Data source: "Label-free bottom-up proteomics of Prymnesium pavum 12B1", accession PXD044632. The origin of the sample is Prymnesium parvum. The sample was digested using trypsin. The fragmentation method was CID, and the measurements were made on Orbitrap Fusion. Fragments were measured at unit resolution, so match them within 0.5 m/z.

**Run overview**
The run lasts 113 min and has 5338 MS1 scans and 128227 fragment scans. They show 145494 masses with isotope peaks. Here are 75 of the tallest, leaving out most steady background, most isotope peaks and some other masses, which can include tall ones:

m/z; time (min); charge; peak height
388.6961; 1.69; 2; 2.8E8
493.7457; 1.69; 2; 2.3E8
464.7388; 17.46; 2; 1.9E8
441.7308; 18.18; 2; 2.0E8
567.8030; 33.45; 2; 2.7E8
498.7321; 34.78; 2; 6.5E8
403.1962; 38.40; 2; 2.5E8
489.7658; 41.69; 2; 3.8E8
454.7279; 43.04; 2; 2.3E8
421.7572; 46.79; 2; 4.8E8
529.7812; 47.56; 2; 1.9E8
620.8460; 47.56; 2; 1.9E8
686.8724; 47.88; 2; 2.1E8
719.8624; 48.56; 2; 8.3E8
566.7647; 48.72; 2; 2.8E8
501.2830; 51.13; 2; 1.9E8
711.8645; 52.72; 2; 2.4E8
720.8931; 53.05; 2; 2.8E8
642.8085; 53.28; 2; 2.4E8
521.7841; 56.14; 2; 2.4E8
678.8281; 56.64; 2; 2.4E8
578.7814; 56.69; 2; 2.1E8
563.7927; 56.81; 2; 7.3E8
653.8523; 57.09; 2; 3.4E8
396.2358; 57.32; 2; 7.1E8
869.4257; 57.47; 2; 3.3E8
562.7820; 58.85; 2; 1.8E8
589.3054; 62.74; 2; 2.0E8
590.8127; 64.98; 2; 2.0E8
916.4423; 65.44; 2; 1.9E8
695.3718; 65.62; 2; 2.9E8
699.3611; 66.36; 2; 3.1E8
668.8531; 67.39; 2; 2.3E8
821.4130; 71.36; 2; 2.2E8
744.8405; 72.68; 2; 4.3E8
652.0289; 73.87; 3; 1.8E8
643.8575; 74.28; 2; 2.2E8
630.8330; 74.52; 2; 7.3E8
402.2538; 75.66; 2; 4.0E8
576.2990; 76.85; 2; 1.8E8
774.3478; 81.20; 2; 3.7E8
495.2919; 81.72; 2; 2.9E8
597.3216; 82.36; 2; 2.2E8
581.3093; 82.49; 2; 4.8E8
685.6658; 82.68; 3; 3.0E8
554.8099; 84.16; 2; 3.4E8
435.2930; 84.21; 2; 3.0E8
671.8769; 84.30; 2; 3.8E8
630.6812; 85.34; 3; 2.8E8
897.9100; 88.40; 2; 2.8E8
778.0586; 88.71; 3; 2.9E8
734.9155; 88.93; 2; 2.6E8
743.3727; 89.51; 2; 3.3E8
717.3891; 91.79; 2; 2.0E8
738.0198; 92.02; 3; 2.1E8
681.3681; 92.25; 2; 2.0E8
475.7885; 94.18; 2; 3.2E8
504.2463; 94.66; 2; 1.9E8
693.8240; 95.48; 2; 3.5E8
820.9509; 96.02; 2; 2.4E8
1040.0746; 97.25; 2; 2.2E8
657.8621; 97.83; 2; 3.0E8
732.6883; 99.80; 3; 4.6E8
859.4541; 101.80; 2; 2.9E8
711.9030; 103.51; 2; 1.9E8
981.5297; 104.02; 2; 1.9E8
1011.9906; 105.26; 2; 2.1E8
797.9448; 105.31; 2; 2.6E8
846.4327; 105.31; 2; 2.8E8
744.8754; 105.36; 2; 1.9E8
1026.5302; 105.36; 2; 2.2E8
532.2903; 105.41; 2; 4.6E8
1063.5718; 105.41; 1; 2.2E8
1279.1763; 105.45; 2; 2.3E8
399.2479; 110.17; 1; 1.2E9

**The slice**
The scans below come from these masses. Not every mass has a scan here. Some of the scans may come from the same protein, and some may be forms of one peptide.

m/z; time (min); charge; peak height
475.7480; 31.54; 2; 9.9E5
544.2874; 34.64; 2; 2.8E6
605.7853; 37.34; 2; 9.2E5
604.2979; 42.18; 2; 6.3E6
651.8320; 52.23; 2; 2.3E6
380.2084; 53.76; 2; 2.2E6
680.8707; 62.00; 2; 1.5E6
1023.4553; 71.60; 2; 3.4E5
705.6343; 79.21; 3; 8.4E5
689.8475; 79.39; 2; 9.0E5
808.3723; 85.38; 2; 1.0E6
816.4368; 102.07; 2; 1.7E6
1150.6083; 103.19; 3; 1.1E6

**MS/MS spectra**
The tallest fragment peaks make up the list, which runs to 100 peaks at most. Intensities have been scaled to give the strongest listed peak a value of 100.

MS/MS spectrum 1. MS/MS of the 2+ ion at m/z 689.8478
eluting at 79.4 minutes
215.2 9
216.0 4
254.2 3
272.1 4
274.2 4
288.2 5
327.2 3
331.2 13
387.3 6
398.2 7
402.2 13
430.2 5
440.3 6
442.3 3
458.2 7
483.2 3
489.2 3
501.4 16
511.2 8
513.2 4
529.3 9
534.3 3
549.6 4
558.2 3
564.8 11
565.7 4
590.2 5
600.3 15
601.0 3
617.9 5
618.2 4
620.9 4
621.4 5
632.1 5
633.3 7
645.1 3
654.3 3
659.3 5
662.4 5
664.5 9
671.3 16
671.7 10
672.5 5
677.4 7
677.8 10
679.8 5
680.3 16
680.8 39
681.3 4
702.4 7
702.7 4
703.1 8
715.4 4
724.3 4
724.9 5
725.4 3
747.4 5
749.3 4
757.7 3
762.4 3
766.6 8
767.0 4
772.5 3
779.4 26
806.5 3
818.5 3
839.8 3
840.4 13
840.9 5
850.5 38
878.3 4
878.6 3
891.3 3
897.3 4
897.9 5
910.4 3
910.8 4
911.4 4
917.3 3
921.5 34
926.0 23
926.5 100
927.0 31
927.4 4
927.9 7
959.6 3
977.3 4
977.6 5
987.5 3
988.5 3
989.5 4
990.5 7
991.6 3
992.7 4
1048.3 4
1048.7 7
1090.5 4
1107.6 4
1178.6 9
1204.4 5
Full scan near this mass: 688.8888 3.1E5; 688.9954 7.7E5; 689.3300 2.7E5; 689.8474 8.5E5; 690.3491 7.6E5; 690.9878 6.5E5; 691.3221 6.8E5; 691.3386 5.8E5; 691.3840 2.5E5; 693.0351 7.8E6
Peak assignments: 274.2 is y2 +VR | 331.2 is y3 +G | 402.2 is y4 +A | 501.4 is y5 +V | 664.5 is y6 +Y | 779.4 is y7 +D | 850.5 is y8 +A | 921.5 is y9 +A | 1107.6 is y11 +DA | 1178.6 is y12 +A | 272.1 is b3 +LSA | 387.3 is b4 +D | 458.2 is b5 +A | 529.3 is b6 +A | 600.3 is b7 +A | 715.4 is b8 +D | 1048.7 is b11 +YVA | 762.4 is y7-NH3 | 1090.5 is y11-NH3 | 254.2 is b3-H2O | 440.3 is b5-H2O | 511.2 is b6-H2O | 680.8 is parent-H2O 2+
Shortlist:
- LSADAAADYVAGVR, probability 0.99
Protein: Dihydroorotate dehydrogenase (quinone), mitochondrial (AB1Y20_008795, A0AB34ISH9)

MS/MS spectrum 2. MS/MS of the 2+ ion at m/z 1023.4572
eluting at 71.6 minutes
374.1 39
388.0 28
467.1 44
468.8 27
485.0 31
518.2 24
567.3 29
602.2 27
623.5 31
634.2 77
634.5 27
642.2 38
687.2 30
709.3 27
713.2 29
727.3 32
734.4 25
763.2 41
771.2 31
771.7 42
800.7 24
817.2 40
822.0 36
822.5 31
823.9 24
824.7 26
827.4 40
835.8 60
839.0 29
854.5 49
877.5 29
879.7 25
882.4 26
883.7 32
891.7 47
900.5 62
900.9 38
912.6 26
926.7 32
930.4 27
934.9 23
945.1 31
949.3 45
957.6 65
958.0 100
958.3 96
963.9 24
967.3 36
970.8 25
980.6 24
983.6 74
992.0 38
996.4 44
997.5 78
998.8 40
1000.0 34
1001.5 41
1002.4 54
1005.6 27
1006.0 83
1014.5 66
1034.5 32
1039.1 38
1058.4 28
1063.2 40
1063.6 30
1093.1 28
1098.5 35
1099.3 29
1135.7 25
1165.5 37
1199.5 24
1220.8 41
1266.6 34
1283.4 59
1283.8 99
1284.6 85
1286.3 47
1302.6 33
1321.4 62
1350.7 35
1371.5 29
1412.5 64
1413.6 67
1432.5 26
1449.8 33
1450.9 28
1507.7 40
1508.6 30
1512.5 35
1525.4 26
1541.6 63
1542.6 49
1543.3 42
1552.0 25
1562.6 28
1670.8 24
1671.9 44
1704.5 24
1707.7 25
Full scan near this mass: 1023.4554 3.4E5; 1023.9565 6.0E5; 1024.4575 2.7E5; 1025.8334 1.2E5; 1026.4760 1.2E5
Peak assignments: 634.2 is y5 | 763.2 is y6 +E | 1063.2 is y9 +DNA | 1449.8 is y12 +EKE | 1562.6 is y13 +L | 839.0 is y14 2+ +N | 854.5 is b8 | 983.6 is b9 +E | 1098.5 is b10 +D | 1283.4 is b12 +NA | 1412.5 is b13 +E | 1541.6 is b14 +E | 1670.8 is b15 +E | 930.4 is y8-H2O | 1432.5 is y12-NH3 | 467.1 is b5-NH3 | 709.3 is b7-NH3 | 1014.5 is parent-H2O 2+ | 1413.6 is b13 iso1 | 1450.9 is y12 iso1 | 1542.6 is b14 iso1
Shortlist:
- AAINNLEKEDNAEEEEDL, probability 0.99
Protein: UDP-N-acetylglucosamine--peptide N-acetylglucosaminyltransferase SPINDLY (AB1Y20_021914, A0AB34JFK9)

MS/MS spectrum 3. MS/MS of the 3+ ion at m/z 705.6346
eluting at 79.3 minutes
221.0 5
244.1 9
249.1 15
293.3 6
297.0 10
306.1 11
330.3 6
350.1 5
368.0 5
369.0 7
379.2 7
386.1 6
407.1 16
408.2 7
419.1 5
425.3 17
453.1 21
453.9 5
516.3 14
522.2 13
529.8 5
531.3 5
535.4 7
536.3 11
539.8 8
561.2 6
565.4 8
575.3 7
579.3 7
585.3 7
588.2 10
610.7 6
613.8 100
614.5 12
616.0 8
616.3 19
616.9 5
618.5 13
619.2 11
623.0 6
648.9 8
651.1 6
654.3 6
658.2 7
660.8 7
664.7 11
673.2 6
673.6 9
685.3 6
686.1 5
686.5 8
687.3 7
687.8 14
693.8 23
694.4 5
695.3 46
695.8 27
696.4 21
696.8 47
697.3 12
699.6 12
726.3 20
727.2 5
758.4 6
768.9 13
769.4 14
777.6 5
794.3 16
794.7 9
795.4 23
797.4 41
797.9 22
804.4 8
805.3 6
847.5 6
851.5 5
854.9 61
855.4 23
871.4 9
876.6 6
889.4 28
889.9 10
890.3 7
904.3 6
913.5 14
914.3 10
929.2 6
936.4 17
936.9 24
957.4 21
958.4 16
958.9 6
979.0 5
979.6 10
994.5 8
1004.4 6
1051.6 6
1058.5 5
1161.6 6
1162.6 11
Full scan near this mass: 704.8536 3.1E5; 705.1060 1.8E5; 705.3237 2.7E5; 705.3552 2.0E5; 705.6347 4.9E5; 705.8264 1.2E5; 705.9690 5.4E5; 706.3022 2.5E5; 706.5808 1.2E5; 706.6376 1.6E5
Peak assignments: 904.3 is y7 | 1058.5 is y9 +PG | 565.4 is y10 2+ +A | 613.8 is y11 2+ +P | 695.3 is y12 2+ +Y | 768.9 is y13 2+ +F | 797.4 is y14 2+ +G | 854.9 is y15 2+ +D | 936.4 is y16 2+ +Y | 244.1 is b3 +GGE | 407.1 is b4 +Y | 522.2 is b5 +D | 579.3 is b6 +G | 726.3 is b7 +F | 889.4 is b8 +Y | 758.4 is y6-NH3 | 561.2 is b6-H2O | 871.4 is b8-H2O | 727.2 is b7 iso1
Shortlist:
- GGEYDGFYPAPGEGHFVC[+57.0215]R, probability 0.99
Protein: Peptide-methionine (R)-S-oxide reductase (AB1Y20_019148, A0AB34JTM5)

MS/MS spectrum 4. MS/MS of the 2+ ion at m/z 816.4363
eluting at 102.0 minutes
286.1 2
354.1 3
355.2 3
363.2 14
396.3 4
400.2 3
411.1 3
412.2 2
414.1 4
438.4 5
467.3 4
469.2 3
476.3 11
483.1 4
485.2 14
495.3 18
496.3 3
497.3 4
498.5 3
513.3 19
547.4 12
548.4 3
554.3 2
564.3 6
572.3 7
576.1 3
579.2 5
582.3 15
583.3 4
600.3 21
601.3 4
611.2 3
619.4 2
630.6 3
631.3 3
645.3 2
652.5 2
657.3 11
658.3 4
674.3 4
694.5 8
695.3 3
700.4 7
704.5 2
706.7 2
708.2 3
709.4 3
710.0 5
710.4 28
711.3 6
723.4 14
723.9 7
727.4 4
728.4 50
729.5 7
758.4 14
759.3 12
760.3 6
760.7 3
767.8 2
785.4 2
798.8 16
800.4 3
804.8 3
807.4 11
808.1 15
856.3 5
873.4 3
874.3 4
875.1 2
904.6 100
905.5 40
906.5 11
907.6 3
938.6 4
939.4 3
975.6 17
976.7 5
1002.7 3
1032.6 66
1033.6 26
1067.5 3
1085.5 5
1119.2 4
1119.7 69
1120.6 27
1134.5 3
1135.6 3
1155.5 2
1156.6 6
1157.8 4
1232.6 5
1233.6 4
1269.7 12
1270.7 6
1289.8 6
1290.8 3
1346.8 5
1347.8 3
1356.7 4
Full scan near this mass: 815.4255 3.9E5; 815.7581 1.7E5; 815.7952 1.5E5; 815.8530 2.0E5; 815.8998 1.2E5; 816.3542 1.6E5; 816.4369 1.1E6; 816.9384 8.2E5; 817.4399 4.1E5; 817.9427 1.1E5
Peak assignments: 363.2 is y3 +STR | 476.3 is y4 +L | 547.4 is y5 +A | 694.5 is y6 +F | 904.6 is y8 +PL | 975.6 is y9 +A | 1032.6 is y10 +G | 1119.7 is y11 +S | 1232.6 is y12 +L | 1289.8 is y13 +G | 1346.8 is y14 +G | 723.4 is y15 2+ +V | 286.1 is b3 +GEV | 400.2 is b5 +GG | 513.3 is b6 +L | 600.3 is b7 +S | 657.3 is b8 +G | 728.4 is b9 +A | 938.6 is b11 +PL | 1085.5 is b12 +F | 1156.6 is b13 +A | 1269.7 is b14 +L | 1356.7 is b15 +S | 495.3 is b6-H2O | 582.3 is b7-H2O | 710.4 is b9-H2O | 1067.5 is b12-H2O | 485.2 is a6 | 572.3 is a7 | 700.4 is a9 | 548.4 is y5 iso1 | 583.3 is b7-H2O iso1 | 601.3 is b7 iso1 | 658.3 is b8 iso1 | 695.3 is y6 iso1 | 711.3 is b9-H2O iso1 | 729.5 is b9 iso1 | 905.5 is y8 iso1 | 976.7 is y9 iso1 | 1033.6 is y10 iso1 | 1120.6 is y11 iso1 | 1157.8 is b13 iso1 | 1233.6 is y12 iso1 | 1270.7 is b14 iso1 | 1290.8 is y13 iso1 | 1347.8 is y14 iso1
Shortlist:
- GEVGGLSGAPLFALSTR, probability 0.99
Protein: Dihydroorotate dehydrogenase (quinone), mitochondrial (AB1Y20_008795, A0AB34ISH9)

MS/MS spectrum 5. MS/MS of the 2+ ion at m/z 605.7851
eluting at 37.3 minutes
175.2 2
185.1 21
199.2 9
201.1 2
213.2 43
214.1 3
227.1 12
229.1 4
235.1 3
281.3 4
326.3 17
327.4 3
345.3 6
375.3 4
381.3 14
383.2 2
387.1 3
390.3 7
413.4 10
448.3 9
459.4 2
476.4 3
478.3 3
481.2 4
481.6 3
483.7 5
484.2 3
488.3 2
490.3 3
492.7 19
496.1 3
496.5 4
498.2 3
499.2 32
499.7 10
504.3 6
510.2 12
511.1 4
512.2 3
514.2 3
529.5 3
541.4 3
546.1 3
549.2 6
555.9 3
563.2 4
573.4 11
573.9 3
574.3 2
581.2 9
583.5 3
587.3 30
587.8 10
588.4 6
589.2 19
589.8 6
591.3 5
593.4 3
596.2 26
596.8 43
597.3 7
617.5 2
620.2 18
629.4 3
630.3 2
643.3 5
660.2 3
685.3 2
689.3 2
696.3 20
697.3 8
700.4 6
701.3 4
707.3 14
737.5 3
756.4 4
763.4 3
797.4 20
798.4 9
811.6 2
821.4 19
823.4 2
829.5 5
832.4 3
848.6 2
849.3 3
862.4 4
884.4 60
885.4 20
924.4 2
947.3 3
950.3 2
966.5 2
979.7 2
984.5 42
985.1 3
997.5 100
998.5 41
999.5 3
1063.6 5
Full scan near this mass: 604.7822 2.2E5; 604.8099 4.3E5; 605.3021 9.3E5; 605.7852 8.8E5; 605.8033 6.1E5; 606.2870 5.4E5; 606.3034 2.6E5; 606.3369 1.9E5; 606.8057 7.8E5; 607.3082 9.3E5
Peak assignments: 175.2 is y1 +R | 448.3 is y4 +SGE | 563.2 is y5 +D | 620.2 is y6 +G | 707.3 is y7 +S | 821.4 is y8 +N | 984.5 is y9 +Y | 492.7 is y9 2+ | 227.1 is b2 +LL | 390.3 is b3 +Y | 504.3 is b4 +N | 591.3 is b5 +S | 763.4 is b7 +GD | 689.3 is y7-H2O | 966.5 is y9-H2O | 573.4 is b5-H2O | 832.4 is b8-H2O | 199.2 is a2 | 596.8 is parent-H2O 2+
Shortlist:
- LLYNSGDSGER, probability 0.99
Protein: Tudor domain-containing protein (AB1Y20_019929, A0AB34JVS7)

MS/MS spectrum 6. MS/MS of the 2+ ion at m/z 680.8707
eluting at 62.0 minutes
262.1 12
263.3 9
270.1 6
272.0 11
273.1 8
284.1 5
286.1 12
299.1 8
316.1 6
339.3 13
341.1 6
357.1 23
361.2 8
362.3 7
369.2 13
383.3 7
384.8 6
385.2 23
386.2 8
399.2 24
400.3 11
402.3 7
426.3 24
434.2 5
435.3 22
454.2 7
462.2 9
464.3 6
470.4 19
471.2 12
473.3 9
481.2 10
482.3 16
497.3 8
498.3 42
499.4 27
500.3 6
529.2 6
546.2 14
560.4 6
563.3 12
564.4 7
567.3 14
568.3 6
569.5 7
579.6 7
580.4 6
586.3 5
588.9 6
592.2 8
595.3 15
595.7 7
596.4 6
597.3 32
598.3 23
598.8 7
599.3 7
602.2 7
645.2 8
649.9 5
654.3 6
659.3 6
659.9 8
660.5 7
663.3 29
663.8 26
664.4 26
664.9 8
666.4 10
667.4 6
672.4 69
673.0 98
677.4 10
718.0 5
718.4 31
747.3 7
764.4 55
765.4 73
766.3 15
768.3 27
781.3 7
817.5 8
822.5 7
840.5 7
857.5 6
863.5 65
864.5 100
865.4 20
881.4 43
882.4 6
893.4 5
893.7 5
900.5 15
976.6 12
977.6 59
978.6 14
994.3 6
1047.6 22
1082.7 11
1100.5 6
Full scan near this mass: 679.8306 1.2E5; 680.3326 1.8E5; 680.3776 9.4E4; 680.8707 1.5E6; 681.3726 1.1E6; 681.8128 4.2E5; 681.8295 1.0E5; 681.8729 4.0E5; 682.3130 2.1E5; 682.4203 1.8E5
Peak assignments: 262.1 is y2 +SR | 361.2 is y3 +V | 462.2 is y4 +T | 563.3 is y5 +T | 677.4 is y6 +N | 339.3 is y6 2+ | 764.4 is y7 +S | 863.5 is y8 +V | 976.6 is y9 +I | 272.0 is b3 +VDG | 385.2 is b4 +L | 498.3 is b5 +I | 597.3 is b6 +V | 546.2 is y5-NH3 | 659.3 is y6-H2O | 666.4 is b7-H2O | 781.3 is b8-NH3 | 881.4 is b9-H2O | 357.1 is a4 | 470.4 is a5 | 386.2 is b4 iso1
Shortlist:
- VDGLIVSNTTVSR, probability 0.99
Protein: Dihydroorotate dehydrogenase (quinone), mitochondrial (AB1Y20_008795, A0AB34ISH9)

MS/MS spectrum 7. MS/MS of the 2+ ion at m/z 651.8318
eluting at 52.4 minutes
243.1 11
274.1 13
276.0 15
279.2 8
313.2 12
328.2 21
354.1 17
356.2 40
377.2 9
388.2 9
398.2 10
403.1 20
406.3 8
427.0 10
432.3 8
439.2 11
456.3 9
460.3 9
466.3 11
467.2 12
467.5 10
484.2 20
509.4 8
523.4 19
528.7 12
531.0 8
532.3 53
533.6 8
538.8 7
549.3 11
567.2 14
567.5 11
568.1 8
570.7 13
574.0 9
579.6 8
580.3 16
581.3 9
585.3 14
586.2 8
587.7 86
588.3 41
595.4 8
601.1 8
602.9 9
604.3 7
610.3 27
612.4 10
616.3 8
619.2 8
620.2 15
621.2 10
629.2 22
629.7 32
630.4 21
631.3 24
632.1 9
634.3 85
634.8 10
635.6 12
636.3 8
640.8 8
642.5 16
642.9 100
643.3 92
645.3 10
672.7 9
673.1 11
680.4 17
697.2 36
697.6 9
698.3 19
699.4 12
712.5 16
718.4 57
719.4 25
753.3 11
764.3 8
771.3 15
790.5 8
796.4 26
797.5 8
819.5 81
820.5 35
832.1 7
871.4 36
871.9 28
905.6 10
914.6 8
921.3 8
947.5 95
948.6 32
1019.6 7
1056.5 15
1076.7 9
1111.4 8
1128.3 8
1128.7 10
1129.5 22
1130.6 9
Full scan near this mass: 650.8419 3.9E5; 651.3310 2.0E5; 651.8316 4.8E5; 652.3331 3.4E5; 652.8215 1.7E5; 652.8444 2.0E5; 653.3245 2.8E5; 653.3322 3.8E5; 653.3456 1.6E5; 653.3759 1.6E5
Peak assignments: 274.1 is y2 +VR | 403.1 is y3 +E | 532.3 is y4 +E | 631.3 is y5 +V | 718.4 is y6 +S | 819.5 is y7 +T | 947.5 is y8 +Q | 531.0 is y9 2+ +L | 587.7 is y11 2+ +GG | 243.1 is b4 | 356.2 is b5 +L | 484.2 is b6 +Q | 585.3 is b7 +T | 1128.7 is b12 | 466.3 is b6-H2O | 1111.4 is b12-NH3 | 642.9 is parent-H2O 2+ | 632.1 is y5 iso1 | 719.4 is y6 iso1 | 820.5 is y7 iso1 | 948.6 is y8 iso1
Shortlist:
- GAGGLQTSVEEVR, probability 0.99
Protein: Alpha-glucosidase (AB1Y20_009130, A0AB34K0R0)

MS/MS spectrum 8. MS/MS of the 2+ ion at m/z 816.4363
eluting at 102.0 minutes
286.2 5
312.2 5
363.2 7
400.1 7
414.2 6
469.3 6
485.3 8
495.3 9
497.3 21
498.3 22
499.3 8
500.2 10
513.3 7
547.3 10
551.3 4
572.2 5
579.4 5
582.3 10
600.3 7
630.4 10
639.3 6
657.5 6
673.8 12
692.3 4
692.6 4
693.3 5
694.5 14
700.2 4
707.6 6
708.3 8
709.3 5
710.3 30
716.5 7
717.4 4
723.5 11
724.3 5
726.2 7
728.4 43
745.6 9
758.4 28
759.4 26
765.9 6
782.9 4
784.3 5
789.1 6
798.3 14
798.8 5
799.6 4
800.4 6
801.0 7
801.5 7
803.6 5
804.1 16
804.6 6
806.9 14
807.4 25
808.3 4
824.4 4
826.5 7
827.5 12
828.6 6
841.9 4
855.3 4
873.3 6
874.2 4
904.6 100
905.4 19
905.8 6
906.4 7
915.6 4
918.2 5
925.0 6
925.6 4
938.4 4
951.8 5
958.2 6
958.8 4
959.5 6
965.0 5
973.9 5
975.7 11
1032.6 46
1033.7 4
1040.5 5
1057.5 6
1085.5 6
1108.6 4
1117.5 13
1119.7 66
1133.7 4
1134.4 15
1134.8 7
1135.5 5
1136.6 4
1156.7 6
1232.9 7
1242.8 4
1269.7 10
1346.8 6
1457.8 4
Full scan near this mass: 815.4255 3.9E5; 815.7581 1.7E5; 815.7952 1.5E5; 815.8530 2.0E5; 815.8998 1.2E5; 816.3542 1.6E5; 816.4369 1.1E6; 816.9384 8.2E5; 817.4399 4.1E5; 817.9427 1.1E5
Same precursor as scan 4 and at about the same time. The peaks in common include scan 4's y5, y6, y8, y9, y10, y11, y14 and y15 2+.
Peak assignments: 363.2 is y3 +STR | 547.3 is y5 +AL | 694.5 is y6 +F | 904.6 is y8 +PL | 975.7 is y9 +A | 1032.6 is y10 +G | 1119.7 is y11 +S | 1346.8 is y14 +GGL | 673.8 is y14 2+ | 723.5 is y15 2+ +V | 286.2 is b3 +GEV | 400.1 is b5 +GG | 513.3 is b6 +L | 600.3 is b7 +S | 657.5 is b8 +G | 728.4 is b9 +A | 1085.5 is b12 +PLF | 1156.7 is b13 +A | 1269.7 is b14 +L | 1457.8 is b16 +ST | 495.3 is b6-H2O | 582.3 is b7-H2O | 639.3 is b8-H2O | 485.3 is a6 | 905.4 is y8 iso1 | 1033.7 is y10 iso1
Shortlist:
- GEVGGLSGAPLFALSTR, probability 0.99
Protein: Dihydroorotate dehydrogenase (quinone), mitochondrial (AB1Y20_008795, A0AB34ISH9)

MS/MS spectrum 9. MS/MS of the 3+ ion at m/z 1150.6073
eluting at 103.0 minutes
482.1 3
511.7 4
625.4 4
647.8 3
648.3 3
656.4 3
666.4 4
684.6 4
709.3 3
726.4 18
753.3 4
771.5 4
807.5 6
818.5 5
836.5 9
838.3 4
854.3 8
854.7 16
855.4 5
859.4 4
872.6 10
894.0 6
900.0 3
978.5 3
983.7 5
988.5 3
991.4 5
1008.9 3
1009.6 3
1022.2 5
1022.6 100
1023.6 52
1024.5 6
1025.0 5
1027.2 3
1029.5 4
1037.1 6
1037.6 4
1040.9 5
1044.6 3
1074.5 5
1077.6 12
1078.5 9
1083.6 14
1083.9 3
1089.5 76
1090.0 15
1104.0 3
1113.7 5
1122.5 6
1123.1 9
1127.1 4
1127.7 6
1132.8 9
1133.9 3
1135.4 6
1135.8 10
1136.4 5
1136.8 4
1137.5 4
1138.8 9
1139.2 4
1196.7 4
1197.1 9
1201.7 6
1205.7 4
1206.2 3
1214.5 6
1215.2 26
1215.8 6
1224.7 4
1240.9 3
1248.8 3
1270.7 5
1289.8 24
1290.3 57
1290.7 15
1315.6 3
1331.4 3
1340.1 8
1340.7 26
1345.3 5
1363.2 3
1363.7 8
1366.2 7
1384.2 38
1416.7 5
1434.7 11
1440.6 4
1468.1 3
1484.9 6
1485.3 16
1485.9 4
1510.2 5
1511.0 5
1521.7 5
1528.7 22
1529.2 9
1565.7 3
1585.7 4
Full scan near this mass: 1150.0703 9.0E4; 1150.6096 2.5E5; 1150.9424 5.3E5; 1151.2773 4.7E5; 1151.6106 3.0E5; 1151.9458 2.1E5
Peak assignments: 726.4 is y8 | 854.7 is y9 +Q | 1022.6 is y11 +PA | 1135.8 is y12 +L | 1248.8 is y13 +L | 1340.7 is y27 2+ | 1384.2 is y28 2+ +S | 1484.9 is y30 2+ +TT | 1528.7 is y31 2+ +S | 1089.5 is y33 3+ +PL | 684.6 is b7 | 771.5 is b8 +S | 872.6 is b9 +T | 1113.7 is b12 +PSG | 836.5 is y9-H2O | 1083.6 is y33-H2O 3+ | 1196.7 is b13-H2O | 1289.8 is y26 2+ or b26-H2O 2+ | 1434.7 is y29 2+ or y15 | 1023.6 is y11 iso1
Shortlist:
- ALPLSTTSTPSGTLLSTSHYSVLLPAQPATGGAPR, probability 0.90
Protein: Alpha-glucosidase (AB1Y20_009130, A0AB34K0R0)

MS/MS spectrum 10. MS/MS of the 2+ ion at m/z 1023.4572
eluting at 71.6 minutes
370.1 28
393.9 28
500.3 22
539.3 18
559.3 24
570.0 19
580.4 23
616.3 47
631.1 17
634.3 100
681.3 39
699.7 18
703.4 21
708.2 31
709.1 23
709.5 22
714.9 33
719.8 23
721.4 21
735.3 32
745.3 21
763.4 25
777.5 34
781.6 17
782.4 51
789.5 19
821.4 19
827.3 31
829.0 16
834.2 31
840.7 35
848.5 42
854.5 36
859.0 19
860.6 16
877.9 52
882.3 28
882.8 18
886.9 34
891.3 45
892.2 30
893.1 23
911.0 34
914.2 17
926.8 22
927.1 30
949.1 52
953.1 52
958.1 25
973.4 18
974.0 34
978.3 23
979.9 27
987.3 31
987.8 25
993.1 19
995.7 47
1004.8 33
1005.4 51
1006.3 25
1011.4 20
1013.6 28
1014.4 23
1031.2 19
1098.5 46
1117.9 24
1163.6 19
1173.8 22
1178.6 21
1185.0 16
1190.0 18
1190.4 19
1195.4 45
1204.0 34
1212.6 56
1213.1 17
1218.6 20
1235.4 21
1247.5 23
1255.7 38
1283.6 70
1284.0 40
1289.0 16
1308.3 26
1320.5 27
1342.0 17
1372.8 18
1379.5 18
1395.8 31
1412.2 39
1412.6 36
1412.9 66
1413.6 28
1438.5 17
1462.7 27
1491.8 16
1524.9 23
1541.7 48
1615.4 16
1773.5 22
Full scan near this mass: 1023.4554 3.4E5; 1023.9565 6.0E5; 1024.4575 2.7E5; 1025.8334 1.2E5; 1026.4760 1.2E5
Same precursor as scan 2 and at about the same time. The peaks in common include that scan's b8, b10, b12, b13, b14, y5 and y6.
Peak assignments: 634.3 is y5 | 763.4 is y6 +E | 834.2 is y7 +A | 1320.5 is y11 | 370.1 is b4 | 854.5 is b8 | 1098.5 is b10 +ED | 1212.6 is b11 +N | 1283.6 is b12 +A | 1412.6 is b13 +E | 1541.7 is b14 +E | 958.1 is b17 2+ +EED | 745.3 is y6-H2O | 580.4 is b6-NH3 | 709.5 is b7-NH3 | 1014.4 is parent-H2O 2+
Shortlist:
- AAINNLEKEDNAEEEEDL, probability 0.99
Protein: UDP-N-acetylglucosamine--peptide N-acetylglucosaminyltransferase SPINDLY (AB1Y20_021914, A0AB34JFK9)

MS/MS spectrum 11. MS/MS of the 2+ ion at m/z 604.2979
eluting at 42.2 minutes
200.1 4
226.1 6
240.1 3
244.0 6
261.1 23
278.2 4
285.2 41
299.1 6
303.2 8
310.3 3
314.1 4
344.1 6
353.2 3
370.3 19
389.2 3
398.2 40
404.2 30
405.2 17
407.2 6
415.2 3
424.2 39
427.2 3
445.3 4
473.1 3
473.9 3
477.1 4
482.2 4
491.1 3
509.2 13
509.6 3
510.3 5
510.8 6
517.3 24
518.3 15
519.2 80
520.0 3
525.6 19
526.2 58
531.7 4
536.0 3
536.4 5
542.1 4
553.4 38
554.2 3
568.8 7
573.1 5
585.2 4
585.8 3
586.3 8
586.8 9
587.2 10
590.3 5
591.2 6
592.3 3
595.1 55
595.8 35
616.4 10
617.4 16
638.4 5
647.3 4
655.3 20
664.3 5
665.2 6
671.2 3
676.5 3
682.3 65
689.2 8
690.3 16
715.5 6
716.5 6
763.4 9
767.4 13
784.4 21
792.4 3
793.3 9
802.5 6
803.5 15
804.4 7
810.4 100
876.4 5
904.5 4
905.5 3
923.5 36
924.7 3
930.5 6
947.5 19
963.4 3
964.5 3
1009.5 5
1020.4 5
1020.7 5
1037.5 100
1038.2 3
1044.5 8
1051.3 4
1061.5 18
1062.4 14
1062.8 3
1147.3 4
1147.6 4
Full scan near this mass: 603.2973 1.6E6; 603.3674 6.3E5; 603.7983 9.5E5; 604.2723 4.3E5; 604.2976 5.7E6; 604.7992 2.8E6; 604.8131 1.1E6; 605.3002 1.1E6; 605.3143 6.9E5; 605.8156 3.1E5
Peak assignments: nothing assigned
Shortlist: unknown

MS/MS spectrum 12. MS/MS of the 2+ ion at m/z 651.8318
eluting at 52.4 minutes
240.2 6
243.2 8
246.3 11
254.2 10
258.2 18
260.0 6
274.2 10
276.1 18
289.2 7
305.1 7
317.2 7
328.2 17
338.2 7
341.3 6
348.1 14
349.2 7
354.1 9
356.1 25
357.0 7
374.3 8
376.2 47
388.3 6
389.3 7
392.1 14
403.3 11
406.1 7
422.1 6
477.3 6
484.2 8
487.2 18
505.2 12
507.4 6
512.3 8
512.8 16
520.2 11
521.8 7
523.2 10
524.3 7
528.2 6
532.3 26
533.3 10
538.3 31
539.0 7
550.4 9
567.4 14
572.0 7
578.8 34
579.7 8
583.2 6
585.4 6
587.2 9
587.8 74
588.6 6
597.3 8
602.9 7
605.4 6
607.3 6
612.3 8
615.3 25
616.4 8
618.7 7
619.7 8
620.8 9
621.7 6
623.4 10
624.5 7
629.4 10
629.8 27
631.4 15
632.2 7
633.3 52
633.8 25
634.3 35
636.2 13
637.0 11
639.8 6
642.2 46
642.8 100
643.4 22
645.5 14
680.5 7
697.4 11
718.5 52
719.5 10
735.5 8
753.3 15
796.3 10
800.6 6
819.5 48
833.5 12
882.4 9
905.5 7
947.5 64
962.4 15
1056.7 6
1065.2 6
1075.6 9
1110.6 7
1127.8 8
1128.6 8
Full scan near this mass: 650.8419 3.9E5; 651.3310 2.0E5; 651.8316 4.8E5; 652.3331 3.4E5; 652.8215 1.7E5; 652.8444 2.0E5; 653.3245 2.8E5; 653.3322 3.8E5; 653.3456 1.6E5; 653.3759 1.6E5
Same precursor as scan 7 and at about the same time. Recurring here: that scan's y2, y3, y4, y5, y6, y7, y8 and y11 2+.
Peak assignments: 274.2 is y2 +VR | 403.3 is y3 +E | 532.3 is y4 +E | 631.4 is y5 +V | 718.5 is y6 +S | 819.5 is y7 +T | 947.5 is y8 +Q | 587.8 is y11 2+ +GGL | 623.4 is y12 2+ +A | 243.2 is b4 | 356.1 is b5 +L | 484.2 is b6 +Q | 585.4 is b7 +T | 1128.6 is b12 | 338.2 is b5-H2O | 567.4 is b7-H2O | 753.3 is b9-H2O | 882.4 is b10-H2O | 1110.6 is b12-H2O | 328.2 is a5 | 642.8 is parent-H2O 2+ | 357.0 is b5 iso1 | 533.3 is y4 iso1 | 632.2 is y5 iso1 | 719.5 is y6 iso1
Shortlist:
- GAGGLQTSVEEVR, probability 0.99
Protein: Alpha-glucosidase (AB1Y20_009130, A0AB34K0R0)

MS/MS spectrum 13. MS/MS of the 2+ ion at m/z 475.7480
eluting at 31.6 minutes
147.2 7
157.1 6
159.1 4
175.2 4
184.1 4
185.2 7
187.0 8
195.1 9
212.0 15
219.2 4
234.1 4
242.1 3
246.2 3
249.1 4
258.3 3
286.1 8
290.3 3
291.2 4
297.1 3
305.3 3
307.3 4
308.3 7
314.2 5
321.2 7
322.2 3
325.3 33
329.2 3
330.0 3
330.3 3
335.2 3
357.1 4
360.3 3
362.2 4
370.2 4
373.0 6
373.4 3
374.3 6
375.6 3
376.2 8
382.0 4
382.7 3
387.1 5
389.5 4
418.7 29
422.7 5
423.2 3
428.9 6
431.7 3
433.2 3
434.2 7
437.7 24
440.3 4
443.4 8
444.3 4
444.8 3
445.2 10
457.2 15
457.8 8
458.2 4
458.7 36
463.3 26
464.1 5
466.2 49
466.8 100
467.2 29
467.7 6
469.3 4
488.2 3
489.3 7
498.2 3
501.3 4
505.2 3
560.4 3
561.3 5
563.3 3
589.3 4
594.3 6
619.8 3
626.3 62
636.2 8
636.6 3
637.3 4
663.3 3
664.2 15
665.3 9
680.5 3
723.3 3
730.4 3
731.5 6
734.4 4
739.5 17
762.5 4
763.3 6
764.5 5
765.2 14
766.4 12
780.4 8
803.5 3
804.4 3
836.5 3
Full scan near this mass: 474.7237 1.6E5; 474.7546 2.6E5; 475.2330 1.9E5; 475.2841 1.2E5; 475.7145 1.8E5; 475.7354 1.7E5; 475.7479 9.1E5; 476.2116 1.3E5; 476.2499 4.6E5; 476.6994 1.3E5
Peak assignments: 147.2 is y1 +K | 234.1 is y2 +S | 305.3 is y3 +A | 463.3 is y5 +SA | 626.3 is y6 +Y | 739.5 is y7 +L | 836.5 is y8 +P | 418.7 is y8 2+ | 212.0 is b2 +NP | 325.3 is b3 +L | 488.2 is b4 +Y | 804.4 is b8 | 445.2 is y5-H2O | 195.1 is b2-NH3 | 184.1 is a2 | 466.8 is parent-H2O 2+
Shortlist:
- NPLYSAASK, probability 0.99
Protein: Peptide-methionine (R)-S-oxide reductase (AB1Y20_019148, A0AB34JTM5)

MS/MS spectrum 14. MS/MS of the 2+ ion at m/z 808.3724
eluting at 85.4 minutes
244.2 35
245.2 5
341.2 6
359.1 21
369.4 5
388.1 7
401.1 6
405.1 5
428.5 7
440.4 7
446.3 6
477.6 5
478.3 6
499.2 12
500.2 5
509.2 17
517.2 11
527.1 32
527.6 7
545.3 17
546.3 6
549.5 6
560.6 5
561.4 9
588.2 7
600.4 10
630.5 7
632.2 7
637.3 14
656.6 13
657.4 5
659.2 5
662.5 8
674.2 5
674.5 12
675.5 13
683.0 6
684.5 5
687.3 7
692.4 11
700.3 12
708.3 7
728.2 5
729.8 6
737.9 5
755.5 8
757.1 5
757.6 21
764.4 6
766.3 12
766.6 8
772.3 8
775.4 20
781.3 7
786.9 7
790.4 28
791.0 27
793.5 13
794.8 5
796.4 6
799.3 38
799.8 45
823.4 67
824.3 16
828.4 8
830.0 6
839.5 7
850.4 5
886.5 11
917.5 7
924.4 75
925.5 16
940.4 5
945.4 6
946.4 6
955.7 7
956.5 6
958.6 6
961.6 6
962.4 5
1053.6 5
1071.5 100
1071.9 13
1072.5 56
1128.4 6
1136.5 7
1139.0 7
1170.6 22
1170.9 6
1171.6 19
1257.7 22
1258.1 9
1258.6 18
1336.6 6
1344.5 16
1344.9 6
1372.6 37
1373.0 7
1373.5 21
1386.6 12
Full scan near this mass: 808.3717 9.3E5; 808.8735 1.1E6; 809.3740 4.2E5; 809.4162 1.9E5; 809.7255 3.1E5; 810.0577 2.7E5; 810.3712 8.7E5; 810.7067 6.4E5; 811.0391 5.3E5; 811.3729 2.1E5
Peak assignments: 637.3 is y5 | 766.3 is y6 +E | 823.4 is y7 +G | 924.4 is y8 +T | 1071.5 is y9 +F | 1170.6 is y10 +V | 1344.5 is y12 +SS | 446.3 is b5 | 545.3 is b6 +V | 692.4 is b7 +F | 793.5 is b8 +T | 850.4 is b9 +G | 1372.6 is b13 | 1053.6 is y9-H2O | 775.4 is b8-H2O | 961.6 is b10-H2O | 244.2 is y2 or a3 | 359.1 is y3 or b4 | 1257.7 is y11 or b12 | 799.8 is parent-H2O 2+ | 546.3 is b6 iso1 | 824.3 is y7 iso1 | 925.5 is y8 iso1
Shortlist:
- TGLSSVFTGEYDDPK, probability 0.99
Protein: Uncharacterized protein (AB1Y20_000745, A0AB34K9J8)

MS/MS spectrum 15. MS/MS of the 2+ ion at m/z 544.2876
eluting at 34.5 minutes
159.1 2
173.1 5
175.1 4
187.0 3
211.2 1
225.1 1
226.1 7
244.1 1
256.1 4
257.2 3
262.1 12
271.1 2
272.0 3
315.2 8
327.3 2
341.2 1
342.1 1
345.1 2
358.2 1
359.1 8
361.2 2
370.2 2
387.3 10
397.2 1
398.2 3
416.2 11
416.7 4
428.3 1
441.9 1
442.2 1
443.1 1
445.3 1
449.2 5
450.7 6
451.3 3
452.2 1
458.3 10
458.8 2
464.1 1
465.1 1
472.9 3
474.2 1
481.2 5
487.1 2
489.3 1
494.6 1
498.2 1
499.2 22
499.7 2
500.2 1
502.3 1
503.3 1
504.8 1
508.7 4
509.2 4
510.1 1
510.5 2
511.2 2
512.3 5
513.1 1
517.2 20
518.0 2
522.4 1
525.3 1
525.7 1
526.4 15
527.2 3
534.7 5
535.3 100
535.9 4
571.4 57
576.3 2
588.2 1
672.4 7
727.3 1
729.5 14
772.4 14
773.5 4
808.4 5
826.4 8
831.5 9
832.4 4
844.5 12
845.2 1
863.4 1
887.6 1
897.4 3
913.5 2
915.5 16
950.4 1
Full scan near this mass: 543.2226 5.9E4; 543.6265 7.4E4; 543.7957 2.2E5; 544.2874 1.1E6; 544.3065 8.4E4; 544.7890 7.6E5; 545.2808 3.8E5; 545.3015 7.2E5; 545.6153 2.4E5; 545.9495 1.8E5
Peak assignments: 175.1 is y1 +R | 262.1 is y2 +S | 361.2 is y3 +V | 571.4 is y5 +PL | 672.4 is y6 +T | 729.5 is y7 +G | 844.5 is y8 +D | 915.5 is y9 +A | 458.3 is y9 2+ | 173.1 is b2 +AT | 359.1 is b4 +AD | 416.2 is b5 +G | 517.2 is b6 +T | 826.4 is b9 +PLV | 913.5 is b10 +S | 897.4 is y9-H2O | 226.1 is b3-H2O | 398.2 is b5-H2O | 499.2 is b6-H2O | 808.4 is b9-H2O | 535.3 is parent-H2O 2+ | 518.0 is b6 iso1
Shortlist:
- ATADGTPLVSR, probability 0.99
Protein: Alpha-glucosidase (AB1Y20_009130, A0AB34K0R0)

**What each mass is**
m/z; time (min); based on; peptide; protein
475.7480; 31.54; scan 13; NPLYSAASK; Peptide-methionine (R)-S-oxide reductase (A0AB34JTM5)
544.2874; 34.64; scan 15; ATADGTPLVSR; Alpha-glucosidase (A0AB34K0R0)
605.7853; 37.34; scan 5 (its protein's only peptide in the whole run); LLYNSGDSGER; Tudor domain-containing protein (A0AB34JVS7) (rests on one peptide)
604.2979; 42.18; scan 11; no label; -
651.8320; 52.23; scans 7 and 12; GAGGLQTSVEEVR; Alpha-glucosidase (A0AB34K0R0)
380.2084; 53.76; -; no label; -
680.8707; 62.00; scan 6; VDGLIVSNTTVSR; Dihydroorotate dehydrogenase (quinone), mitochondrial (A0AB34ISH9)
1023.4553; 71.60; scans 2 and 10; AAINNLEKEDNAEEEEDL; UDP-N-acetylglucosamine--peptide N-acetylglucosaminyltransferase SPINDLY (A0AB34JFK9)
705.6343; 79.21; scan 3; GGEYDGFYPAPGEGHFVC[+57.0215]R; Peptide-methionine (R)-S-oxide reductase (A0AB34JTM5)
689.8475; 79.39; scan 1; LSADAAADYVAGVR; Dihydroorotate dehydrogenase (quinone), mitochondrial (A0AB34ISH9)
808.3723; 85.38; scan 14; TGLSSVFTGEYDDPK; Uncharacterized protein (A0AB34K9J8)
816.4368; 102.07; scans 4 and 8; GEVGGLSGAPLFALSTR; Dihydroorotate dehydrogenase (quinone), mitochondrial (A0AB34ISH9)
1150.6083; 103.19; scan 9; ALPLSTTSTPSGTLLSTSHYSVLLPAQPATGGAPR; Alpha-glucosidase (A0AB34K0R0)

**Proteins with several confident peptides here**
- Scans 1, 4, 6 and 8: 3 peptides of Dihydroorotate dehydrogenase (quinone), mitochondrial (AB1Y20_008795, A0AB34ISH9). These scans cover residues 178-191, 267-279 and 288-304 of its 391 residues.
- Scans 3 and 13: 2 peptides of Peptide-methionine (R)-S-oxide reductase (AB1Y20_019148, A0AB34JTM5). These scans cover residues 29-47 and 51-59 of its 140 residues.
- Scans 7, 9, 12 and 15: 3 peptides of Alpha-glucosidase (AB1Y20_009130, A0AB34K0R0). These scans cover residues 73-107, 301-313 and 517-527 of its 764 residues.